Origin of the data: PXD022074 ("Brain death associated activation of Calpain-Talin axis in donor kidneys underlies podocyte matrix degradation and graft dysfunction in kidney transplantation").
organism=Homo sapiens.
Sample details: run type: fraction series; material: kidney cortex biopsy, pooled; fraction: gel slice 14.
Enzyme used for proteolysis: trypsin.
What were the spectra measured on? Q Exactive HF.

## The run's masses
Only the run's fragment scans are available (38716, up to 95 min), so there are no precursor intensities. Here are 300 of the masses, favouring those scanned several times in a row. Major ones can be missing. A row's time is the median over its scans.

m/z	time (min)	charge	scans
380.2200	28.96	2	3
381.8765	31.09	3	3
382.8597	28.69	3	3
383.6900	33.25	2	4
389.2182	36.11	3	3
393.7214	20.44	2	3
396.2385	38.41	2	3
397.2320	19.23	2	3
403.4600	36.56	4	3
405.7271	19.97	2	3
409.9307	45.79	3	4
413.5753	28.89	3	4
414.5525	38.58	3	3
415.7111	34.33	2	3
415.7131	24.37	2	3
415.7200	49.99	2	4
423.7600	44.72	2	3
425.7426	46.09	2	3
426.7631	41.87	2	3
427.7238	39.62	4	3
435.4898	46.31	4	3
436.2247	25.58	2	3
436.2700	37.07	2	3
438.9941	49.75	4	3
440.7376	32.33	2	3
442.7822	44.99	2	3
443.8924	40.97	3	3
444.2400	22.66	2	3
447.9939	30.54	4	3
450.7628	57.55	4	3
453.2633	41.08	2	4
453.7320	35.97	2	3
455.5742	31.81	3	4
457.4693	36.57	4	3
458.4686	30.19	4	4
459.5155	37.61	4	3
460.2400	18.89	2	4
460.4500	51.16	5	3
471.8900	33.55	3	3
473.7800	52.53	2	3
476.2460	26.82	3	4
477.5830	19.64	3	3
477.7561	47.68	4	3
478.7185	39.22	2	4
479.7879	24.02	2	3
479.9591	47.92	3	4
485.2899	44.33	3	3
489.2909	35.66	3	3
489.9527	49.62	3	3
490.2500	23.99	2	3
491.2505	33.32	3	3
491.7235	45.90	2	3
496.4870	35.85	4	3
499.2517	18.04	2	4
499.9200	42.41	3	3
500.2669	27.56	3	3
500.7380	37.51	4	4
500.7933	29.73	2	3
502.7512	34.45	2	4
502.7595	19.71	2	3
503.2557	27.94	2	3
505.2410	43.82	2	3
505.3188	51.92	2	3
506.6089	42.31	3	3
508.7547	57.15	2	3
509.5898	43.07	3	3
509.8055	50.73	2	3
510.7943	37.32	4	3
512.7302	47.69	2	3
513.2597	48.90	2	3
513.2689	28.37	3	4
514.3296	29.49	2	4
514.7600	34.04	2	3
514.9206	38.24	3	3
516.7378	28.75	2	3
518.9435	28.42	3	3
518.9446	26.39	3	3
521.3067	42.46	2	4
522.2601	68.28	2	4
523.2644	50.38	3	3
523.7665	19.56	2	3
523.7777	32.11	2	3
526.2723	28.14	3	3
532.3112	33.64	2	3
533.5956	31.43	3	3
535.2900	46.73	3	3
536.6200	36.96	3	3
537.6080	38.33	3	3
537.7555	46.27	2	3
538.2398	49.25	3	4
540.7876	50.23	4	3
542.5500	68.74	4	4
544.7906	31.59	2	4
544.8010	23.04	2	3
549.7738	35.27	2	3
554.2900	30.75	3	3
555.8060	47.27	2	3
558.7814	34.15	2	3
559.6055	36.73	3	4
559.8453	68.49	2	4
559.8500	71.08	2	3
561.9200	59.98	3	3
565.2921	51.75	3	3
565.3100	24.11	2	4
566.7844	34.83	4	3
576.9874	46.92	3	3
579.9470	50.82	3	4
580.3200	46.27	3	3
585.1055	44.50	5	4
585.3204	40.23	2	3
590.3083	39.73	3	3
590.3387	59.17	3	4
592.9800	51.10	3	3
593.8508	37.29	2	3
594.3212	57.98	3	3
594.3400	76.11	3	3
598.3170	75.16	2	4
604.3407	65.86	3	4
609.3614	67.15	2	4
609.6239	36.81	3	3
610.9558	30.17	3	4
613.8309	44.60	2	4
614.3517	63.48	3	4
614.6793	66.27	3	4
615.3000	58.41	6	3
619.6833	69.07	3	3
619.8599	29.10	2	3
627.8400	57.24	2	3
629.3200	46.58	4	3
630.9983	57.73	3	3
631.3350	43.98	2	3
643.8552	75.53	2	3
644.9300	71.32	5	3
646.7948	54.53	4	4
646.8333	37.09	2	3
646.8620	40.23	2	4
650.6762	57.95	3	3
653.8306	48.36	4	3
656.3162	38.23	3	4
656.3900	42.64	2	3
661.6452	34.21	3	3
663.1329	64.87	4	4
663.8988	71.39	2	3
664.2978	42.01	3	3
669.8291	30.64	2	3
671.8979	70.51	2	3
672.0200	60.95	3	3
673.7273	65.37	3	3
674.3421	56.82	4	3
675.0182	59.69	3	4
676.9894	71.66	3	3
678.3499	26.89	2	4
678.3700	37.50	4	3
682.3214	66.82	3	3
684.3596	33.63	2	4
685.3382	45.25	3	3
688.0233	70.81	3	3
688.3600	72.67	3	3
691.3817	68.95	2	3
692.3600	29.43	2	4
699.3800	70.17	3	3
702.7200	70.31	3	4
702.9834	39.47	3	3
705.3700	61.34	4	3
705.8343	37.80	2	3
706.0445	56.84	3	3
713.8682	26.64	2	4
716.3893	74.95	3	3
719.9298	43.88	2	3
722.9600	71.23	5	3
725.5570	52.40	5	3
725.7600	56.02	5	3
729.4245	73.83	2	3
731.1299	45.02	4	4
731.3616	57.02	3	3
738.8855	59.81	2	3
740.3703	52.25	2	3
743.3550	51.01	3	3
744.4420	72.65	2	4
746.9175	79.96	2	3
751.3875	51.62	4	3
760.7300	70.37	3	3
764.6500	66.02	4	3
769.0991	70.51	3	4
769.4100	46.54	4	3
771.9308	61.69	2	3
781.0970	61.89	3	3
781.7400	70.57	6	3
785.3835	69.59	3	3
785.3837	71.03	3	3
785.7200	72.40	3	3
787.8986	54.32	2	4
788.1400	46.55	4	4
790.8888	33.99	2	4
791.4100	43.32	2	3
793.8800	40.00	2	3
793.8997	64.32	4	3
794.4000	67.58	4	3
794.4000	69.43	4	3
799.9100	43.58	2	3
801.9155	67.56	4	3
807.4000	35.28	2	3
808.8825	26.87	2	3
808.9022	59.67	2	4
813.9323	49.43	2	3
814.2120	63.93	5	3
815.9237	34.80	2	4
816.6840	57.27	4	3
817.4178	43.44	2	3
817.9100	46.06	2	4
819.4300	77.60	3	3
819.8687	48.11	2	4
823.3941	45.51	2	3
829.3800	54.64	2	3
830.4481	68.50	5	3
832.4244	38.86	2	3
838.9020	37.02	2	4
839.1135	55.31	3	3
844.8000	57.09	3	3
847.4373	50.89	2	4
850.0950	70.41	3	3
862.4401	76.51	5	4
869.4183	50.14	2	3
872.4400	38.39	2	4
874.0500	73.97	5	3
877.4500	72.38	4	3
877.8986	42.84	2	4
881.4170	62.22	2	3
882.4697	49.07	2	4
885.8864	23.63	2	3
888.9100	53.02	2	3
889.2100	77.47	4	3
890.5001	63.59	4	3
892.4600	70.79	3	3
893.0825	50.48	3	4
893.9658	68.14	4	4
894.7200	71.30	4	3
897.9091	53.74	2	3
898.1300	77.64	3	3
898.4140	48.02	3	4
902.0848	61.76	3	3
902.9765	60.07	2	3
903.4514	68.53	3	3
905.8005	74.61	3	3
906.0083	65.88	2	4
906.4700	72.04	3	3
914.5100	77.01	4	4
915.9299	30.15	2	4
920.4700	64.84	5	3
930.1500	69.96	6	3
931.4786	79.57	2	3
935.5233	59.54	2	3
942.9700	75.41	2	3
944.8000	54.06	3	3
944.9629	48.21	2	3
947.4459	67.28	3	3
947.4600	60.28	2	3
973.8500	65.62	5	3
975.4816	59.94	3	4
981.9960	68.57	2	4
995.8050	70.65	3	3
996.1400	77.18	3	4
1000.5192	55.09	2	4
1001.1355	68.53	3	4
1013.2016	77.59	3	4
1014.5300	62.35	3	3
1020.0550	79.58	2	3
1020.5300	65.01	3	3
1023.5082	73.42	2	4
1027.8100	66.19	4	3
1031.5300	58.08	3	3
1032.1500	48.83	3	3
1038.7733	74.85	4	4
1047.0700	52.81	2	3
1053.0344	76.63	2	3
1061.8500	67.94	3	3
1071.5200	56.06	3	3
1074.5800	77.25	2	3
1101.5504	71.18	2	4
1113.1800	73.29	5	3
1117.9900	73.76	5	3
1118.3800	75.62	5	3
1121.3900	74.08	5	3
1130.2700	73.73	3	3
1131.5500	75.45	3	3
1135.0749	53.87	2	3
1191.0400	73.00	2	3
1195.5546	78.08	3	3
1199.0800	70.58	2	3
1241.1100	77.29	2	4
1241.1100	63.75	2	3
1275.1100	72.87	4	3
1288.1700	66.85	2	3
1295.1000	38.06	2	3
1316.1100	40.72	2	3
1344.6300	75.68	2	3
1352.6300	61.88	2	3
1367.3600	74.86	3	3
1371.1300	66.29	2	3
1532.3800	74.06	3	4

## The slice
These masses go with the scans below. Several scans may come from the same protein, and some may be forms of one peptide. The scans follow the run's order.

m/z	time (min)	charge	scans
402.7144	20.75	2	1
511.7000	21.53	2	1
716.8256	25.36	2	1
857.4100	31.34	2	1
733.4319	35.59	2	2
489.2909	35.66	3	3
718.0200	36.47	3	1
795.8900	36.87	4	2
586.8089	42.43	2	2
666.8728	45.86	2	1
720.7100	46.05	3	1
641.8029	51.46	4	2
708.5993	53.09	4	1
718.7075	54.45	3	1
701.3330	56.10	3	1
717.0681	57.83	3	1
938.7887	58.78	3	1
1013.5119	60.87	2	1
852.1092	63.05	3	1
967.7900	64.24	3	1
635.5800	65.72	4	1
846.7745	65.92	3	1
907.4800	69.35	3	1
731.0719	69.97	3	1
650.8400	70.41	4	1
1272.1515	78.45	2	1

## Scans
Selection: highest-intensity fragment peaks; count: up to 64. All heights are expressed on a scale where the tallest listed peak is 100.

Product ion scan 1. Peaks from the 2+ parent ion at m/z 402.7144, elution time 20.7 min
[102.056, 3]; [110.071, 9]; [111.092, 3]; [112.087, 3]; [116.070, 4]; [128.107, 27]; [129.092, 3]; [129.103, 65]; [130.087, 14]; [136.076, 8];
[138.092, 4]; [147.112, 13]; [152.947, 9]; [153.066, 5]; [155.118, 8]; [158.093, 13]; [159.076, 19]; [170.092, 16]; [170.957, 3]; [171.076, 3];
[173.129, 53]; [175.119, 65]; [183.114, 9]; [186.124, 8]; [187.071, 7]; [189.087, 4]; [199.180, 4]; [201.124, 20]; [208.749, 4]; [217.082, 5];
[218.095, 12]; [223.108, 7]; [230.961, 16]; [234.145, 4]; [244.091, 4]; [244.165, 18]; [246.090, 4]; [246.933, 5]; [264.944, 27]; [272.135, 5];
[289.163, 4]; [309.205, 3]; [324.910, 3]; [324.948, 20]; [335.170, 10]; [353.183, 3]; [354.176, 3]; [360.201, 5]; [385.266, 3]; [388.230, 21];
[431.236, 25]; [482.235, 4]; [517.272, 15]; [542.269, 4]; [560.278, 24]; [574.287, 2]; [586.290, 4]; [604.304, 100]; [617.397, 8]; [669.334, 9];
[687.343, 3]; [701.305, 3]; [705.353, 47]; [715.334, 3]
Proposed peptide: VTSEVNR, probability 99%
From: Flotillin-2 (FLOT2, Q14254)
Peaks accounted for:
102.056,immonium E
112.087,immonium R-NH3
158.093,y1-NH3
171.076,int. TS-H2O
173.129,a2
175.119,y1
183.114,b2-H2O
189.087,int. TS
201.124,b2
217.082,int. SE
272.135,y2-NH3
289.163,y2
353.183,y6^2
388.230,y3
517.272,y4
586.290,y5-H2O
604.304,y5
687.343,y6-H2O
705.353,y6

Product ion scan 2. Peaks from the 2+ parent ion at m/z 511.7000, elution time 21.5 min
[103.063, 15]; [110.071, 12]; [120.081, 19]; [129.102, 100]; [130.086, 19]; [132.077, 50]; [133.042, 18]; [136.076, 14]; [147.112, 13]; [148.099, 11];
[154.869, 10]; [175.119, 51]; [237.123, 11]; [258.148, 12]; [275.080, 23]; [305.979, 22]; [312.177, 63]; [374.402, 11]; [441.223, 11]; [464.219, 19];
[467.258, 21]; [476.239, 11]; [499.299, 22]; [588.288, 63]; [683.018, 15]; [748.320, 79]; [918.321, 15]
Proposed peptide: NC(cam)C(cam)FEHR, probability 99%
From: Protein HGH1 homolog (HGH1, Q9BTY7)
Peaks accounted for:
110.071,immonium H
120.081,immonium F
133.042,immonium C(cam)
175.119,y1
275.080,b2
312.177,y2
441.223,y3
588.288,y4
748.320,y5

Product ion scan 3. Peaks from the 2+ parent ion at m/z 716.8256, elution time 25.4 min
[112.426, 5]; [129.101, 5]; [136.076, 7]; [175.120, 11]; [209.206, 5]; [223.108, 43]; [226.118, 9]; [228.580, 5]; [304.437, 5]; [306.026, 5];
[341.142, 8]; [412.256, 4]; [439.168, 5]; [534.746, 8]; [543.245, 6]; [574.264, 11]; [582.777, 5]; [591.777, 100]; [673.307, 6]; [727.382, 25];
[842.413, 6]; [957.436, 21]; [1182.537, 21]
Proposed peptide: SYPQDDHSNLTR, probability 99%
From: Phenylalanine--tRNA ligase, mitochondrial (FARS2, O95363)
Peaks accounted for:
136.076,immonium Y
175.120,y1
223.108,a2
226.118,int. PQ
341.142,int. PQD
534.746,y9-NH3^2
543.245,y9^2
582.777,y10-H2O^2
591.777,y10^2
673.307,y11^2
727.382,y6
842.413,y7
957.436,y8
1182.537,y10

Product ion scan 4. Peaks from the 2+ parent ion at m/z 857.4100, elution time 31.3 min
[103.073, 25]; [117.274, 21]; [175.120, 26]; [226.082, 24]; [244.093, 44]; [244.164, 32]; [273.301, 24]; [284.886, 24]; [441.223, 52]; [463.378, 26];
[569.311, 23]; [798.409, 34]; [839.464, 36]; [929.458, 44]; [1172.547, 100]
Proposed peptide: ENLGQGWMTQKHER, probability 99%
From: Epoxide hydrolase 1 (EPHX1, P07099)
Peaks accounted for:
175.120,y1
226.082,b2-H2O
244.093,b2
441.223,y3
569.311,y4
798.409,y6
929.458,y7
1172.547,y9

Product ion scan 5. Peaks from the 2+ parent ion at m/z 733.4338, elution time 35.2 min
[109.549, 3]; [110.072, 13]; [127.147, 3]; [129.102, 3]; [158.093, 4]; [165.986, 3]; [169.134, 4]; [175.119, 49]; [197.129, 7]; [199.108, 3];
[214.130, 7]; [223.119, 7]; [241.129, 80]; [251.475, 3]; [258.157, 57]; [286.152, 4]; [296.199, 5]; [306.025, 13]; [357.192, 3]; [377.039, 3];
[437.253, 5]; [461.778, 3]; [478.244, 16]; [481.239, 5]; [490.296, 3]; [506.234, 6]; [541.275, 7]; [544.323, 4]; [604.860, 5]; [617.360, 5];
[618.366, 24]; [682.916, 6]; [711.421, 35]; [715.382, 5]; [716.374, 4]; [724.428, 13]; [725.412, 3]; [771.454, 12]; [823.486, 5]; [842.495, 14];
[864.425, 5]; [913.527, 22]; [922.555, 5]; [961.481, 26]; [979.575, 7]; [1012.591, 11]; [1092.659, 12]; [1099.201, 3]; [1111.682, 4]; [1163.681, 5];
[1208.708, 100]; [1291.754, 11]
Proposed peptide: TRPVVAAGAVGLAQR, probability 99%
From: Medium-chain specific acyl-CoA dehydrogenase, mitochondrial (ACADM, P11310)
Peaks accounted for:
158.093,y1-NH3
169.134,int. PV-CO
175.119,y1
197.129,int. PV
241.129,b2-NH3
258.157,b2
286.152,y2-NH3
296.199,int. PVV
357.192,y3-NH3
437.253,b4-NH3
461.778,b10^2
490.296,b11^2
544.323,y5
604.860,y13^2
682.916,y14^2
724.428,precursor-H2O^2
771.454,y8
823.486,b9
842.495,y9
913.527,y10
922.555,b10
979.575,b11
1012.591,y11
1092.659,b12
1111.682,y12
1163.681,b13
1208.708,y13
1291.754,b14

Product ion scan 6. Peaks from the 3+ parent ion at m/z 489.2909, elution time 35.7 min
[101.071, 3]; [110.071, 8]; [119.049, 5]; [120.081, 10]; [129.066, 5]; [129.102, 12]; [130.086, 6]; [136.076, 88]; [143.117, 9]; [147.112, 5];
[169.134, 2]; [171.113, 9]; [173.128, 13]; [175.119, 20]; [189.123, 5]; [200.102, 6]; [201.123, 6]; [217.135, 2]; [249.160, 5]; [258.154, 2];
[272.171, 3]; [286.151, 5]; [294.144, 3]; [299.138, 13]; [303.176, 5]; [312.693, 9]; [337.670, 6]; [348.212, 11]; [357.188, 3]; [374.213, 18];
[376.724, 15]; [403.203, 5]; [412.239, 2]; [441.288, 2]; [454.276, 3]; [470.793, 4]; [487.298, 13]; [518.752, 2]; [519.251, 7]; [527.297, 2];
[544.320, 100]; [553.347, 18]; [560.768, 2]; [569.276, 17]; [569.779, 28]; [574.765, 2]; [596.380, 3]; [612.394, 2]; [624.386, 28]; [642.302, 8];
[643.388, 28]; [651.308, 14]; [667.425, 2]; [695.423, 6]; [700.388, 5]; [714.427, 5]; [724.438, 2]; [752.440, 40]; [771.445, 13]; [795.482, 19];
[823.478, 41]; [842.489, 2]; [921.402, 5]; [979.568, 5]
Same neutral mass as scan 5, in a different charge state and at about the same time. Shared peaks include scan 5's b2, b9, b11, y1, y5, y8 and y9.
Proposed peptide: TRPVVAAGAVGLAQR, probability 99%
From: Medium-chain specific acyl-CoA dehydrogenase, mitochondrial (ACADM, P11310)
Peaks accounted for:
101.071,immonium Q
129.066,int. AG
143.117,int. VA-CO
171.113,int. VA
175.119,y1
200.102,int. AQ
258.154,b2
286.151,y2-NH3
303.176,y2
312.693,b6^2
348.212,b7^2
357.188,y3-NH3
374.213,y3
376.724,b8^2
412.239,b9^2
454.276,b4
487.298,y4
527.297,y5-NH3
544.320,y5
553.347,b5
624.386,b6
643.388,y6
667.425,a7
695.423,b7
714.427,y7
752.440,b8
771.445,y8
795.482,a9
823.478,b9
842.489,y9
979.568,b11

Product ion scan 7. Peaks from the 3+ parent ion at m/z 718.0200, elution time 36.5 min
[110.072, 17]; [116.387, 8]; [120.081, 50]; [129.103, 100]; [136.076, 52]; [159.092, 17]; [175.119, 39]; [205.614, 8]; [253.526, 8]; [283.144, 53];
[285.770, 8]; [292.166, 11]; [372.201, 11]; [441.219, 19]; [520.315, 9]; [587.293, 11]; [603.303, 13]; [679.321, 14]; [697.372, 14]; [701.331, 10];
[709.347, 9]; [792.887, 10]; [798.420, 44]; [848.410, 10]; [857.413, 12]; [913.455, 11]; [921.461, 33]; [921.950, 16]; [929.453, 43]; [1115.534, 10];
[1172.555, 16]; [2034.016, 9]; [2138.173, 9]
Against scan 4, this peptide measures about 438.23 Da heavier. Shared peaks include scan 4's y1, y3, y6, y7 and y9.
Proposed peptide: FYKENLGQGWMTQKHER, probability 99%
From: Epoxide hydrolase 1 (EPHX1, P07099)
Peaks accounted for:
110.072,immonium H
120.081,immonium F
136.076,immonium Y
159.092,immonium W
175.119,y1
283.144,a2
292.166,int. YK
441.219,y3
679.321,y11^2
697.372,y5
792.887,y13^2
798.420,y6
848.410,y14-H2O^2
857.413,y14^2
921.461,y15^2
929.453,y7
1115.534,y8
1172.555,y9

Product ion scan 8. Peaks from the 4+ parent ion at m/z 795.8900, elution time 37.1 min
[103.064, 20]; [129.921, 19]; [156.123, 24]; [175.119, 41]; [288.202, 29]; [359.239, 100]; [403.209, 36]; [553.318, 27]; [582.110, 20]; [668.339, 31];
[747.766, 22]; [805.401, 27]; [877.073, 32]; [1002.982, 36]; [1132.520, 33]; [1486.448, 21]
Proposed peptide: SAAREDDSIRPFKVETSDEEIHDLHQR, probability 60%
From: Epoxide hydrolase 1 (EPHX1, P07099), if the peptide is right
Peaks accounted for:
175.119,y1
403.209,y6^2
553.318,y4
668.339,y5
805.401,y6
1002.982,b18^2

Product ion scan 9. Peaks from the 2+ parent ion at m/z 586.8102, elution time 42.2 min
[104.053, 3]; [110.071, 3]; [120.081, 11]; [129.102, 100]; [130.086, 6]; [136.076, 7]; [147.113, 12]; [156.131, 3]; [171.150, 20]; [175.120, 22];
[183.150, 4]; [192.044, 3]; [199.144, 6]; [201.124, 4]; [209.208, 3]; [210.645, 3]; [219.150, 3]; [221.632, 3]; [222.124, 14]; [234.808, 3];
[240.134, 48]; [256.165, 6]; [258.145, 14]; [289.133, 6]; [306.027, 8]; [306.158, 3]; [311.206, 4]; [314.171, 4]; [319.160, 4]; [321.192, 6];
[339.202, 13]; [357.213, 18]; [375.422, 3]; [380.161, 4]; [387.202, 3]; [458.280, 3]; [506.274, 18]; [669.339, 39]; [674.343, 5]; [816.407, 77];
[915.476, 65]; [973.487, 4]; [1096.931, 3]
Proposed peptide: EKVFYSLMR, probability 99%
From: Epoxide hydrolase 1 (EPHX1, P07099)
Peaks accounted for:
104.053,immonium M
120.081,immonium F
136.076,immonium Y
175.120,y1
201.124,int. SL
240.134,b2-H2O
258.145,b2
289.133,y2-NH3
306.158,y2
339.202,b3-H2O
357.213,b3
506.274,y4
669.339,y5
816.407,y6
915.476,y7

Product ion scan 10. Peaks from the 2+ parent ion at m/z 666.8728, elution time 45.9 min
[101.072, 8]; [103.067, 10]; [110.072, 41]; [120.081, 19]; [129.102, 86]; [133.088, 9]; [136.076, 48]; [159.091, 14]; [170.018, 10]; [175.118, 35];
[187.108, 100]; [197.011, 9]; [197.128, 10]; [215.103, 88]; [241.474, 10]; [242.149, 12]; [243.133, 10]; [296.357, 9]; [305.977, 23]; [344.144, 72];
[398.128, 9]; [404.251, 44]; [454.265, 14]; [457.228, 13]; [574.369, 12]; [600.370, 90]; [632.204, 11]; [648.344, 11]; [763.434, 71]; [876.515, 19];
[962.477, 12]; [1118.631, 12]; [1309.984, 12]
Proposed peptide: DVELLYPVKEK, probability 99%
From: Epoxide hydrolase 1 (EPHX1, P07099)
Peaks accounted for:
129.102,y1-H2O
136.076,immonium Y
187.108,a2
197.128,int. PV
215.103,b2
243.133,int. EL
344.144,b3
404.251,y3
454.265,int. PVKE
457.228,b4
600.370,y5
763.434,y6
876.515,y7
1118.631,y9

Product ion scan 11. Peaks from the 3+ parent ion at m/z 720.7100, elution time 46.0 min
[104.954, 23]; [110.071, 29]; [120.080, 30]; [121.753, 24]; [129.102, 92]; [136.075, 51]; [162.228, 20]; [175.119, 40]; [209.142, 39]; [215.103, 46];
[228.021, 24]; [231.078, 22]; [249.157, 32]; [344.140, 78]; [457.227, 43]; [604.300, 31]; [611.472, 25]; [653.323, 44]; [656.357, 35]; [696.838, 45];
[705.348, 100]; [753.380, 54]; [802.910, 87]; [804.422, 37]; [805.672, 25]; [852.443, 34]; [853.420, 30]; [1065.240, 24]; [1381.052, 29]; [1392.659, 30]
Against scan 1, this peptide measures about 1355.69 Da heavier. Recurring here: scan 1's y1, y5 and y6.
Proposed peptide: VDEIVVLSGDNSKVTSEVNR, probability 99%
From: Flotillin-2 (FLOT2, Q14254)
Peaks accounted for:
175.119,y1
215.103,b2
344.140,b3
457.227,b4
604.300,y5
653.323,y12^2
696.838,y13^2
705.348,y6
753.380,y14^2
802.910,y15^2
804.422,y7
852.443,y16^2
1392.659,y13

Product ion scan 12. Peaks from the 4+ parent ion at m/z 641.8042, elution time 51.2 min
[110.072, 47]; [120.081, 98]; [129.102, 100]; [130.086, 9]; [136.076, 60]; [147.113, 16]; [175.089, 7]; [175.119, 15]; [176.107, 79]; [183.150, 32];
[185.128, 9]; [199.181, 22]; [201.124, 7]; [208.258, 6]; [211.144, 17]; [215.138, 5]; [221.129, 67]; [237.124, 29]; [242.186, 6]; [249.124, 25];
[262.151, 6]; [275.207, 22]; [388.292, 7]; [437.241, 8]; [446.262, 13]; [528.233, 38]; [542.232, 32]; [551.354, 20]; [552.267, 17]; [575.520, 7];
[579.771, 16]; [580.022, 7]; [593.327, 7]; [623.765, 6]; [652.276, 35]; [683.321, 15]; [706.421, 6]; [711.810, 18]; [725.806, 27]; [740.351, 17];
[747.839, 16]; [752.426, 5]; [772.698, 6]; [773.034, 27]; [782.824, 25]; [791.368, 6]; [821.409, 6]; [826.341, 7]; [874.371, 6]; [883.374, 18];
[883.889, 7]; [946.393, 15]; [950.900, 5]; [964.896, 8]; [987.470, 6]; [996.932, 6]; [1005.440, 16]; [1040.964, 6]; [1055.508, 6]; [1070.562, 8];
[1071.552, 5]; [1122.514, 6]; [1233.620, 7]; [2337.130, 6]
Proposed peptide: FTPPLEDSC(cam)FHYGFNSNYLKK, probability 90%
From: Epoxide hydrolase 1 (EPHX1, P07099)
Peaks accounted for:
110.072,immonium H
120.081,immonium F
129.102,y1-H2O
130.086,y1-NH3
136.076,immonium Y
147.113,y1
221.129,a2
249.124,b2
275.207,y2
388.292,y3
437.241,int. PPLE
551.354,y4
552.267,int. PPLED
579.771,y19^4
580.022,y19^4+i
740.351,y18^3
752.426,y6
772.698,y19^3
1070.562,y9
1233.620,y10

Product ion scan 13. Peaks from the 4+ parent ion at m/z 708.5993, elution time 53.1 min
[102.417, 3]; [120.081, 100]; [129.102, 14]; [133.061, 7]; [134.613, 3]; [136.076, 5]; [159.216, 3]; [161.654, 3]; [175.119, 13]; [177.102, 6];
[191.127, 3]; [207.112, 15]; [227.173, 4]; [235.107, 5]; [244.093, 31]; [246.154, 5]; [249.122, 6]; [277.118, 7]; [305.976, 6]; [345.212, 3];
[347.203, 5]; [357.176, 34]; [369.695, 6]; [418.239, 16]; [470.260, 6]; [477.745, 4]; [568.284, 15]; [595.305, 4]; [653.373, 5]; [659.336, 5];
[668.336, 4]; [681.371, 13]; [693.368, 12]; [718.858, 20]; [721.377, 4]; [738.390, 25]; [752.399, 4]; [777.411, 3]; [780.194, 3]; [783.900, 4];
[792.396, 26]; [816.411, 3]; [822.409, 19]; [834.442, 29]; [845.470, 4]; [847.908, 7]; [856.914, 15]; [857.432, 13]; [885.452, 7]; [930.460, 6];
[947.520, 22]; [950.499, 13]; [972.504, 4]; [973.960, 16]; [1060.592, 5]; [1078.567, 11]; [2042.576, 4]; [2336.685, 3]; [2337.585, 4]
Proposed peptide: QREPGLGFSFEFTEQQKEFQATAR, probability 95%
From: Medium-chain specific acyl-CoA dehydrogenase, mitochondrial (ACADM, P11310)
Peaks accounted for:
120.081,immonium F
175.119,y1
207.112,int. FS-CO
235.107,int. FS
246.154,y2
249.122,int. FT
277.118,int. FE
347.203,y3
369.695,b7^2
418.239,y4
477.745,b9-H2O^2
568.284,b5
595.305,y10-NH3^2
653.373,a6
659.336,y11-H2O^2
668.336,y11^2
681.371,b6
693.368,y6
718.858,y12^2
738.390,b7
792.396,y13^2
822.409,y7
847.908,y14-H2O^2
856.914,y14^2
885.452,b8
930.460,y15^2
950.499,y8
972.504,b9
973.960,y16^2
1078.567,y9
Likely co-fragmented peptide: DQLLLGPTYATPK, 2+, precursor 708.89. Ions: b2 244.093, y3 345.212, b3 357.176, b4 470.260, y7 777.411, y9 947.520

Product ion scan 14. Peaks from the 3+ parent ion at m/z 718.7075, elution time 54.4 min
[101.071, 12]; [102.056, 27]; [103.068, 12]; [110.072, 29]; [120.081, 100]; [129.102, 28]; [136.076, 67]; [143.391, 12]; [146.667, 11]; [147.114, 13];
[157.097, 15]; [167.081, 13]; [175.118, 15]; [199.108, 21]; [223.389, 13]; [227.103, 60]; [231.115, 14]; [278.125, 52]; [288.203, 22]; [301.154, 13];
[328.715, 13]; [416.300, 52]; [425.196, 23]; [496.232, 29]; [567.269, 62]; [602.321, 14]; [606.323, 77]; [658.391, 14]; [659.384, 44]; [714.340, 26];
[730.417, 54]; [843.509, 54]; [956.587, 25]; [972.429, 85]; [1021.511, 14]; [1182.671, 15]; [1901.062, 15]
Proposed peptide: (+26)-GGHFAAFEEPELLAQDIRK, probability 85%
From: Epoxide hydrolase 1 (EPHX1, P07099)
Peaks accounted for:
101.071,immonium Q
102.056,immonium E
110.072,immonium H
120.081,immonium F
129.102,y1-H2O
147.114,y1
199.108,int. EP-CO
227.103,int. EP
278.125,b3
416.300,y3
425.196,b4
496.232,b5
567.269,b6
659.384,y5
714.340,b7
730.417,y6
843.509,y7
956.587,y8
972.429,b9
1182.671,y10

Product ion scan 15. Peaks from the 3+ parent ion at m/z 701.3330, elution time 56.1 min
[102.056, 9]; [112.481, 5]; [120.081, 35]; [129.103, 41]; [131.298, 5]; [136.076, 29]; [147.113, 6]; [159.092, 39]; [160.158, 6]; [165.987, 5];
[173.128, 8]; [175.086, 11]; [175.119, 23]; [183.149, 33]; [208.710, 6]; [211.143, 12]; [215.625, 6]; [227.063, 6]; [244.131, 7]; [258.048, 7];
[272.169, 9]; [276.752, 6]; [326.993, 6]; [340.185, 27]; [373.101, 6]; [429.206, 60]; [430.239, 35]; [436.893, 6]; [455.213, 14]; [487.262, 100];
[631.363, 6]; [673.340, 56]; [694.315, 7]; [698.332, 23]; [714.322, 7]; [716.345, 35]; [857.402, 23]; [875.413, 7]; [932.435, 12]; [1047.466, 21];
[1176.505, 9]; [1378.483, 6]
Proposed peptide: DKEETLPLEDGW(ox)WGPGTR, probability 90%
From: Epoxide hydrolase 1 (EPHX1, P07099)
Peaks accounted for:
102.056,immonium E
159.092,immonium W
175.119,y1
183.149,int. LP-CO
211.143,int. LP
215.625,y4^2
244.131,b2
340.185,int. PLE
429.206,y7-H2O^2
430.239,y4
455.213,int. PLED
487.262,y5
673.340,y6
698.332,b6-H2O
716.345,b6
857.402,y7-H2O
875.413,y7
932.435,y8
1047.466,y9
1176.505,y10

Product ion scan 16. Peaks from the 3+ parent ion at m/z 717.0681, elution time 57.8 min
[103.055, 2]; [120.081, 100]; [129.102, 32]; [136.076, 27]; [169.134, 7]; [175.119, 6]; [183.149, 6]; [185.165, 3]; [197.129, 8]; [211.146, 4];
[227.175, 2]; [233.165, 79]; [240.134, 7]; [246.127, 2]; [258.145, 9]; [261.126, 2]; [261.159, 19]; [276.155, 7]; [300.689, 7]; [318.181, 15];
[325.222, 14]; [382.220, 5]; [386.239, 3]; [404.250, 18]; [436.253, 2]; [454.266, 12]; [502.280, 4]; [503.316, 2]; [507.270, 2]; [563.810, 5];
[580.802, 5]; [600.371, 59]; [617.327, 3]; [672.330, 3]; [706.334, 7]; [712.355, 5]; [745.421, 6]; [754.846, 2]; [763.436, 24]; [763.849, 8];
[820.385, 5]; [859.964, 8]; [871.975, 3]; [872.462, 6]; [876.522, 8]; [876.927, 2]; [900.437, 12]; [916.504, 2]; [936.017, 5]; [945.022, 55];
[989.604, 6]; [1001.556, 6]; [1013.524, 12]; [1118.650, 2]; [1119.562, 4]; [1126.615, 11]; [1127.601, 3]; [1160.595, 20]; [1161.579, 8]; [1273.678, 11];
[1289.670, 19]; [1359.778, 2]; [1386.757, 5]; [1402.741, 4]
Relative to scan 10, the neutral mass is about 816.45 Da heavier. The peaks in common include scan 10's y3, y5, y6, y7 and y9. Shifted by that mass: scan 10's b3 to 1160.595 (b10 here), b4 to 1273.678 (b11 here).
Proposed peptide: FLGLTERDVELLYPVKEK, probability 99%
From: Epoxide hydrolase 1 (EPHX1, P07099)
Peaks accounted for:
120.081,immonium F
129.102,y1-H2O
136.076,immonium Y
169.134,int. PV-CO
197.129,int. PV
227.175,int. LL
233.165,a2
258.145,y2-H2O
261.159,b2
276.155,y2
300.689,y5^2
318.181,b3
325.222,int. PVK
382.220,y6^2
386.239,y3-H2O
404.250,y3
454.266,int. PVKE
503.316,y4
507.270,b9-H2O^2
580.802,b10^2
600.371,y5
745.421,y6-H2O
763.436,y6
859.964,y14^2
876.522,y7
916.504,y15^2
936.017,y16-H2O^2
945.022,y16^2
989.604,y8
1001.556,y17^2
1118.650,y9
1160.595,b10
1273.678,b11
1386.757,b12

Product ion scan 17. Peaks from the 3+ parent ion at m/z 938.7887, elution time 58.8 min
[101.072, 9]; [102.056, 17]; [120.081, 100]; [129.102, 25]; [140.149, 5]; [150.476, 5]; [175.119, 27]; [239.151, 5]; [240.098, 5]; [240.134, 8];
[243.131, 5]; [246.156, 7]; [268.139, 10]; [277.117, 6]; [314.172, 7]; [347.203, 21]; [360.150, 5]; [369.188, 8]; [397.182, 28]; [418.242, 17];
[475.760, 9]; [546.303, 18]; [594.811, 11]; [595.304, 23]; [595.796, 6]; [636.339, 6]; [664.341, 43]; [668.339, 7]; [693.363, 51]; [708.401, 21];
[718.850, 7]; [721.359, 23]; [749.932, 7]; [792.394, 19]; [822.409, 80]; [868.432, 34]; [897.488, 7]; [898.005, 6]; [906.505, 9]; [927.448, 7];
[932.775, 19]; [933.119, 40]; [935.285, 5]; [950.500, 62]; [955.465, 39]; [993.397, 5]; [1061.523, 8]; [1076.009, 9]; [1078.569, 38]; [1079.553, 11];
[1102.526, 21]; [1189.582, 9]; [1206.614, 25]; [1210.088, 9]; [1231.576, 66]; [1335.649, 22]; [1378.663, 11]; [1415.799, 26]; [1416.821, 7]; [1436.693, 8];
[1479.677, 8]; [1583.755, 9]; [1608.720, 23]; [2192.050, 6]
Against scan 13, the neutral mass is about 17.02 Da lighter. The peaks in common include scan 13's y4, y6, y7, y8, y9, y11^2, y12^2 and y13^2. Moved by the same mass: scan 13's b6 to 664.341, b7 to 721.359, b8 to 868.432, b9 to 955.465.
Proposed peptide: (pyro)-QREPGLGFSFEFTEQQKEFQATAR, probability 99%
From: Medium-chain specific acyl-CoA dehydrogenase, mitochondrial (ACADM, P11310)
Peaks accounted for:
101.072,immonium Q
102.056,immonium E
120.081,immonium F
175.119,y1
246.156,y2
268.139,b2
277.117,int. FE
347.203,y3
369.188,a3
397.182,b3
418.242,y4
475.760,y8^2
546.303,y5
594.811,y10-H2O^2
595.304,y10-NH3^2
664.341,b6
668.339,y11^2
693.363,y6
718.850,y12^2
721.359,b7
792.394,y13^2
822.409,y7
868.432,b8
932.775,precursor-H2O^3
933.119,precursor-NH3^3
950.500,y8
955.465,b9
1061.523,y9-NH3
1076.009,y18^2
1078.569,y9
1102.526,b10
1189.582,y10-NH3
1206.614,y10
1231.576,b11
1335.649,y11
1378.663,b12
1436.693,y12
1479.677,b13
1583.755,y13
1608.720,b14

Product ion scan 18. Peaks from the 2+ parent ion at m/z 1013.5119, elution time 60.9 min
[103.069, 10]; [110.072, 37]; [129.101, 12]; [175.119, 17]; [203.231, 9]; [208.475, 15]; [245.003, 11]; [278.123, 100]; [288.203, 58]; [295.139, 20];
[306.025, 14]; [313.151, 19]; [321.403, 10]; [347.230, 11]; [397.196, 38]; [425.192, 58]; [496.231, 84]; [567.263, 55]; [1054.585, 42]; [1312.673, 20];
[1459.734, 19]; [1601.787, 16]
Proposed peptide: (+26)-GGHFAAFEEPELLAQDIR, probability 40%
From: Epoxide hydrolase 1 (EPHX1, P07099), if the peptide is right
Peaks accounted for:
110.072,immonium H
175.119,y1
278.123,b3
288.203,y2
397.196,a4
425.192,b4
496.231,b5
567.263,b6
1054.585,y9
1312.673,y11
1459.734,y12
1601.787,y14

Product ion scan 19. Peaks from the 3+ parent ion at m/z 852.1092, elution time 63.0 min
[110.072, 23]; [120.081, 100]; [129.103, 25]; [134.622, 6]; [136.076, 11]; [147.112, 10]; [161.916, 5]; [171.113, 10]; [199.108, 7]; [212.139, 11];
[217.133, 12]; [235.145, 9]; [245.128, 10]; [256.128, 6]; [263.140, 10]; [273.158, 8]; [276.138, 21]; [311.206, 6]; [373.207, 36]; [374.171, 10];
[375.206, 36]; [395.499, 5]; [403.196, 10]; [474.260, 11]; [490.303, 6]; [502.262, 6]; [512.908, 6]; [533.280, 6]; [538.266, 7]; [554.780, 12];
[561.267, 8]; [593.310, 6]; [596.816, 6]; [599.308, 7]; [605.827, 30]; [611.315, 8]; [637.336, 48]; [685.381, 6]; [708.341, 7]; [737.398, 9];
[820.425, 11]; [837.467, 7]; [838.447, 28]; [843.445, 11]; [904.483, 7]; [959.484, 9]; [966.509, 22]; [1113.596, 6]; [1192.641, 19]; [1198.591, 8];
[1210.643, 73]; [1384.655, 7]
Proposed peptide: M(ox)KVYVPTGFSAFPFELLHTPEK, probability 99%
From: Epoxide hydrolase 1 (EPHX1, P07099)
Peaks accounted for:
110.072,immonium H
120.081,immonium F
129.103,y1-H2O
136.076,immonium Y
147.112,y1
171.113,int. PT-CO
199.108,int. PT
212.139,b2-CH4SO
217.133,int. FP-CO
235.145,int. VY-CO
245.128,int. FP
256.128,int. PTG
263.140,int. VY
276.138,b2
311.206,b3-CH4SO
373.207,y3
374.171,int. PFE
375.206,b3
403.196,int. PTGF
474.260,y4
490.303,int. KVYV
538.266,b4
554.780,b10-H2O^2
561.267,int. PTGFSA
593.310,y5-H2O
596.816,y10-H2O^2
599.308,b11^2
605.827,y10^2
611.315,y5
637.336,b5
737.398,int. PFELLH
837.467,y7
959.484,y17^2
966.509,y8
1113.596,y9
1192.641,y10-H2O
1210.643,y10

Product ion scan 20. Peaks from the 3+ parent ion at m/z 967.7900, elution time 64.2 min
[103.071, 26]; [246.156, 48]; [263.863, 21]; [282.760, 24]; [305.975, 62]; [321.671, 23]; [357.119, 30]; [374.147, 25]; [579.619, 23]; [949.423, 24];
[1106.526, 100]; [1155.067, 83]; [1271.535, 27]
Proposed peptide: QMNMSPPPGNAGPVIMSIEEKMEADAR selected as M+1, probability 60%
From: Polyadenylate-binding protein 2 (PABPN1, Q86U42) (or a close relative), if the peptide is right
Peaks accounted for:
246.156,y2
357.119,b3-NH3
374.147,b3
949.423,y8
1106.526,y21^2
1155.067,y22^2

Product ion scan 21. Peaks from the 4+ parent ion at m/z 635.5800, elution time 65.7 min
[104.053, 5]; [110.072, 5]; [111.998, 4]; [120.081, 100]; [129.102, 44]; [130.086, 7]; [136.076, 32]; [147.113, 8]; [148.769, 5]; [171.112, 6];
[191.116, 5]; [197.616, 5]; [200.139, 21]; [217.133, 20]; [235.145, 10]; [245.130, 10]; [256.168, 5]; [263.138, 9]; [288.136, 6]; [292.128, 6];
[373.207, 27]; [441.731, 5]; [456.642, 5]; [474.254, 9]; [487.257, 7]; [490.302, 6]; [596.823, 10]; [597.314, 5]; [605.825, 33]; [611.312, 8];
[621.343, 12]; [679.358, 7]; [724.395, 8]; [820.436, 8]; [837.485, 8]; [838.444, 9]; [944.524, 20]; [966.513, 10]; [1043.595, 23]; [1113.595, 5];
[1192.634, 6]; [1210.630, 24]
Proposed peptide: MKVYVPTGFSAFPFELLHTPEK selected as M+1, probability 99%
From: Epoxide hydrolase 1 (EPHX1, P07099)
Peaks accounted for:
104.053,immonium M
110.072,immonium H
120.081,immonium F
129.102,y1-H2O
130.086,y1-NH3
136.076,immonium Y
147.113,y1
235.145,int. VY-CO
263.138,int. VY
292.128,int. GFS
373.207,y3
474.254,y4
487.257,int. PFEL
490.302,int. KVYV
596.823,y10-H2O^2
597.314,y10-NH3^2
605.825,y10^2
611.312,y5
621.343,b5
679.358,y11^2
724.395,y6
837.485,y7
966.513,y8
1113.595,y9
1192.634,y10-H2O
1210.630,y10

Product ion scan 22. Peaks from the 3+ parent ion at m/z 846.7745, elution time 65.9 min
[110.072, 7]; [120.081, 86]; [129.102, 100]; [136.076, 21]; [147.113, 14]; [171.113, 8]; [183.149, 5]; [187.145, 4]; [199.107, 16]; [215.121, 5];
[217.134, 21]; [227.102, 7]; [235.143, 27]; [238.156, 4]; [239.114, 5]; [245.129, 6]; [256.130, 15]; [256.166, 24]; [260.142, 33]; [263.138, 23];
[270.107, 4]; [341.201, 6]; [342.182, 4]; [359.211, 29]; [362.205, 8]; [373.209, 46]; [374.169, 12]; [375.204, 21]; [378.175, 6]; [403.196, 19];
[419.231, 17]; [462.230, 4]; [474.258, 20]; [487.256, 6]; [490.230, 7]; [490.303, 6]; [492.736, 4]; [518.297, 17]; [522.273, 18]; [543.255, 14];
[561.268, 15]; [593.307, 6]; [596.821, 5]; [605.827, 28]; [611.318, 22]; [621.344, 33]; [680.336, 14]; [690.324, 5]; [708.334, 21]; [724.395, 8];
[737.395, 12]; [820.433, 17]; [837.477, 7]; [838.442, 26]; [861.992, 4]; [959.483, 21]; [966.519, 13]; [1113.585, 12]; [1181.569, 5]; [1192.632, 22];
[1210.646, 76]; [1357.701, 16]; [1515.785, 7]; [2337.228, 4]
Against scan 19, this peptide measures about 16.00 Da lighter. Recurring here: scan 19's y4, y5, y7, y8, y9, y10, y10^2 and y17^2. Shifted by that mass: scan 19's b2 to 260.142, b3 to 359.211, b4 to 522.273, b5 to 621.344.
Proposed peptide: MKVYVPTGFSAFPFELLHTPEK, probability 99%
From: Epoxide hydrolase 1 (EPHX1, P07099)
Peaks accounted for:
110.072,immonium H
120.081,immonium F
129.102,y1-H2O
136.076,immonium Y
147.113,y1
171.113,int. PT-CO
199.107,int. PT
217.134,int. FP-CO
227.102,int. PE
235.143,int. VY-CO
239.114,int. HT
245.129,int. FP
256.130,int. PTG
260.142,b2
263.138,int. VY
341.201,b3-H2O
342.182,b3-NH3
359.211,b3
362.205,int. VYV
373.209,y3
374.169,int. PFE
403.196,int. PTGF
474.258,y4
487.256,int. PFEL
490.230,int. PTGFS
490.303,int. KVYV
522.273,b4
561.268,int. PTGFSA
593.307,y5-H2O
596.821,y10-H2O^2
605.827,y10^2
611.318,y5
621.344,b5
724.395,y6
737.395,int. PFELLH
837.477,y7
959.483,y17^2
966.519,y8
1113.585,y9
1192.632,y10-H2O
1210.646,y10
1357.701,y11
1515.785,y13

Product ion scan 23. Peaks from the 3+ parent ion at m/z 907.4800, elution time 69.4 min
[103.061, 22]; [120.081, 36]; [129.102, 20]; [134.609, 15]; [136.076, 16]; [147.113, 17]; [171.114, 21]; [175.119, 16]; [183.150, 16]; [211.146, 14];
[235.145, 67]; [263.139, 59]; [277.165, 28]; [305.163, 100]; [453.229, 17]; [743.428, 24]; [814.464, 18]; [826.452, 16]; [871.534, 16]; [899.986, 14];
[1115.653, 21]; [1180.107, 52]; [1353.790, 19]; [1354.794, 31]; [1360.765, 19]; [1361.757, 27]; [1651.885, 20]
Proposed peptide: VYVPTGFSAFPFELLHTPEKWVR, probability 90%
From: Epoxide hydrolase 1 (EPHX1, P07099)
Peaks accounted for:
120.081,immonium F
136.076,immonium Y
175.119,y1
235.145,a2
263.139,b2
814.464,y6
826.452,y13^2
899.986,y14^2
1180.107,y20^2
1651.885,y13

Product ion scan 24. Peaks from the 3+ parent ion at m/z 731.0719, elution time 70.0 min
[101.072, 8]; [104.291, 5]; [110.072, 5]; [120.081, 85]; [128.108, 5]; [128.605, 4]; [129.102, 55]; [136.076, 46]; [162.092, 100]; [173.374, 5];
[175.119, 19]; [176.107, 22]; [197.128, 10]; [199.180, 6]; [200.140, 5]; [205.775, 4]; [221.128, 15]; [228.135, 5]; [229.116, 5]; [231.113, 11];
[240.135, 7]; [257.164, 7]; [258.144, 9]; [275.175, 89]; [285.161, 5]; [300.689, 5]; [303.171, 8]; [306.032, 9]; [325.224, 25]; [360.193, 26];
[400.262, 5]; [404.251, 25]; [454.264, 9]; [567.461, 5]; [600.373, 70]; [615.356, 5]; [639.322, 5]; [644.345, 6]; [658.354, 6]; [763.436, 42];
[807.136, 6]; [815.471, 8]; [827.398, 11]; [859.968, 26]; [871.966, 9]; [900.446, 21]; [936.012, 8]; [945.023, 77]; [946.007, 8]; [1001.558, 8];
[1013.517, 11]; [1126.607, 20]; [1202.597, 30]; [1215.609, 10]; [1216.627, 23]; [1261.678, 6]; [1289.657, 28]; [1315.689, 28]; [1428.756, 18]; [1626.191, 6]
Against scan 16, this peptide measures about 42.01 Da heavier. Recurring here: that scan's y3, y5, y5^2, y6, y14^2, y16^2 and y17^2. Moved by the same mass: scan 16's b2 to 303.171, b3 to 360.193, b10 to 1202.597, b11 to 1315.689, b12 to 1428.756.
Proposed peptide: (ac)-FLGLTERDVELLYPVKEK, probability 65%
From: Epoxide hydrolase 1 (EPHX1, P07099), if the peptide is right
Peaks accounted for:
120.081,immonium F
129.102,y1-H2O
136.076,immonium Y
162.092,a1
197.128,int. PV
229.116,int. VE
258.144,y2-H2O
275.175,a2
285.161,b2-H2O
300.689,y5^2
303.171,b2
325.224,int. PVK
360.193,b3
404.251,y3
454.264,int. PVKE
600.373,y5
658.354,b11^2
763.436,y6
859.968,y14^2
936.012,y16-H2O^2
945.023,y16^2
1001.558,y17^2
1202.597,b10
1315.689,b11
1428.756,b12

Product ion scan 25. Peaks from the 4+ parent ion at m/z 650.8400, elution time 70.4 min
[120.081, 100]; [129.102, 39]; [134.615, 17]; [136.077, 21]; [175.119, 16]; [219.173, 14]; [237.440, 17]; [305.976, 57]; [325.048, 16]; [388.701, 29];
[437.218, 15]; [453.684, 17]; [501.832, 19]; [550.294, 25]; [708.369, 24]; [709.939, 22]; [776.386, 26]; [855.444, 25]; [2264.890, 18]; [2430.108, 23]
Proposed peptide: GLFKDFFPETGTKIELPELFDR selected as M+1, probability 90%
From: Tyrosine--tRNA ligase, mitochondrial (YARS2, Q9Y2Z4)
Peaks accounted for:
120.081,immonium F
175.119,y1
388.701,y6^2
437.218,y3
550.294,y4
708.369,b6
776.386,y6
855.444,b7

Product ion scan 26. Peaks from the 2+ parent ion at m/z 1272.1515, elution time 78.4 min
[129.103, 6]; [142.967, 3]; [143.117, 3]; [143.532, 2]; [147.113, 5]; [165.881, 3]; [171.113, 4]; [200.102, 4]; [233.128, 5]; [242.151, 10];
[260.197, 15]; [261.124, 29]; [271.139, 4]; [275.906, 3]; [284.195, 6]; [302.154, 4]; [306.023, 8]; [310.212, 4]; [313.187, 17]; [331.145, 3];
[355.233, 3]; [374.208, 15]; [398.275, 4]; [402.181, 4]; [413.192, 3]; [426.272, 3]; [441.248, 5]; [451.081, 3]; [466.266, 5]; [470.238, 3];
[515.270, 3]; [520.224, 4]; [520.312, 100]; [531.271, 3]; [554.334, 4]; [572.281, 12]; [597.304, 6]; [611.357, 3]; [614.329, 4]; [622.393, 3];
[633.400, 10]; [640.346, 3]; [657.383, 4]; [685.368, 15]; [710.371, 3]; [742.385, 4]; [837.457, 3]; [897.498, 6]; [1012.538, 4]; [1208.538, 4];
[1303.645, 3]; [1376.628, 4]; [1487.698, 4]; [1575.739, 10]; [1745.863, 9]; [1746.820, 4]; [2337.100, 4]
Proposed peptide: IGIAAQMLGLAQGC(cam)FDYTIPYIK, probability 99%
From: Short/branched chain specific acyl-CoA dehydrogenase, mitochondrial (ACADSB, P45954)
Peaks accounted for:
129.103,y1-H2O
143.117,a2
147.113,y1
171.113,b2
200.102,int. AQ
233.128,int. PY-CO
242.151,int. GIA
260.197,y2
261.124,int. PY
271.139,int. AAQ
284.195,b3
302.154,int. MLG
313.187,int. LAQ
331.145,int. AQM
355.233,b4
374.208,int. IPY
398.275,a5
402.181,int. AAQM
426.272,b5
520.312,y4
554.334,b6
633.400,y5
685.368,b7
837.457,b9-H2O
897.498,y7
1012.538,y8
1487.698,y12-NH3
1575.739,y13
1745.863,y15

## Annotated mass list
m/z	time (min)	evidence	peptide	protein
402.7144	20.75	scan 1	VTSEVNR	FLOT2
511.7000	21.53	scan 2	NC(cam)C(cam)FEHR	HGH1
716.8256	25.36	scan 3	SYPQDDHSNLTR	FARS2
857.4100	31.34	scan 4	ENLGQGWMTQKHER	EPHX1
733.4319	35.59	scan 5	TRPVVAAGAVGLAQR	ACADM
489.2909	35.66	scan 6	TRPVVAAGAVGLAQR	ACADM
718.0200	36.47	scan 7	FYKENLGQGWMTQKHER	EPHX1
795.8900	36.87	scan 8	SAAREDDSIRPFKVETSDEEIHDLHQR (uncertain)	EPHX1, if the peptide is right
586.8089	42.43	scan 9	EKVFYSLMR	EPHX1
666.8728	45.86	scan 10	DVELLYPVKEK	EPHX1
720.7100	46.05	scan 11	VDEIVVLSGDNSKVTSEVNR	FLOT2
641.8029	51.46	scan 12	FTPPLEDSC(cam)FHYGFNSNYLKK	EPHX1
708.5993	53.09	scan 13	QREPGLGFSFEFTEQQKEFQATAR	ACADM
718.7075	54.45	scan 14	(+26)-GGHFAAFEEPELLAQDIRK	EPHX1
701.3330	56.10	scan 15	DKEETLPLEDGW(ox)WGPGTR	EPHX1
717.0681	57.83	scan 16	FLGLTERDVELLYPVKEK	EPHX1
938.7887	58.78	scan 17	(pyro)-QREPGLGFSFEFTEQQKEFQATAR	ACADM
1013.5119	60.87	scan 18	(+26)-GGHFAAFEEPELLAQDIR (only a guess)	EPHX1, if the peptide is right
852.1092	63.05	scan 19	M(ox)KVYVPTGFSAFPFELLHTPEK	EPHX1
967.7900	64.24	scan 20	QMNMSPPPGNAGPVIMSIEEKMEADAR selected as M+1 (uncertain)	PABPN1 (or a close relative), if the peptide is right
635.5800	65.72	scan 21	MKVYVPTGFSAFPFELLHTPEK selected as M+1	EPHX1
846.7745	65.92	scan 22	MKVYVPTGFSAFPFELLHTPEK	EPHX1
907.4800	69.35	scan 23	VYVPTGFSAFPFELLHTPEKWVR	EPHX1
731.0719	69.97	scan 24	(ac)-FLGLTERDVELLYPVKEK (uncertain)	EPHX1, if the peptide is right
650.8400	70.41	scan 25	GLFKDFFPETGTKIELPELFDR selected as M+1	YARS2
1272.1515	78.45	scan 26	IGIAAQMLGLAQGC(cam)FDYTIPYIK	ACADSB

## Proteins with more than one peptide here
- Scans 1 and 11: 2 peptides of Flotillin-2 (FLOT2, Q14254). These scans cover residues 378-397 of its 428 residues.
- Scans 4, 7, 9, 10, 12, 14, 15, 16, 19, 21, 22 and 23: 10 peptides of Epoxide hydrolase 1 (EPHX1, P07099). These scans cover residues 22-39, 72-92, 271-295, 373-414 and 429-447 of its 455 residues. Scans 8, 18 and 24 may belong here too.
- Scans 5, 6, 13 and 17: 2 peptides of Medium-chain specific acyl-CoA dehydrogenase, mitochondrial (ACADM, P11310). These scans cover residues 30-53 and 280-294 of its 421 residues.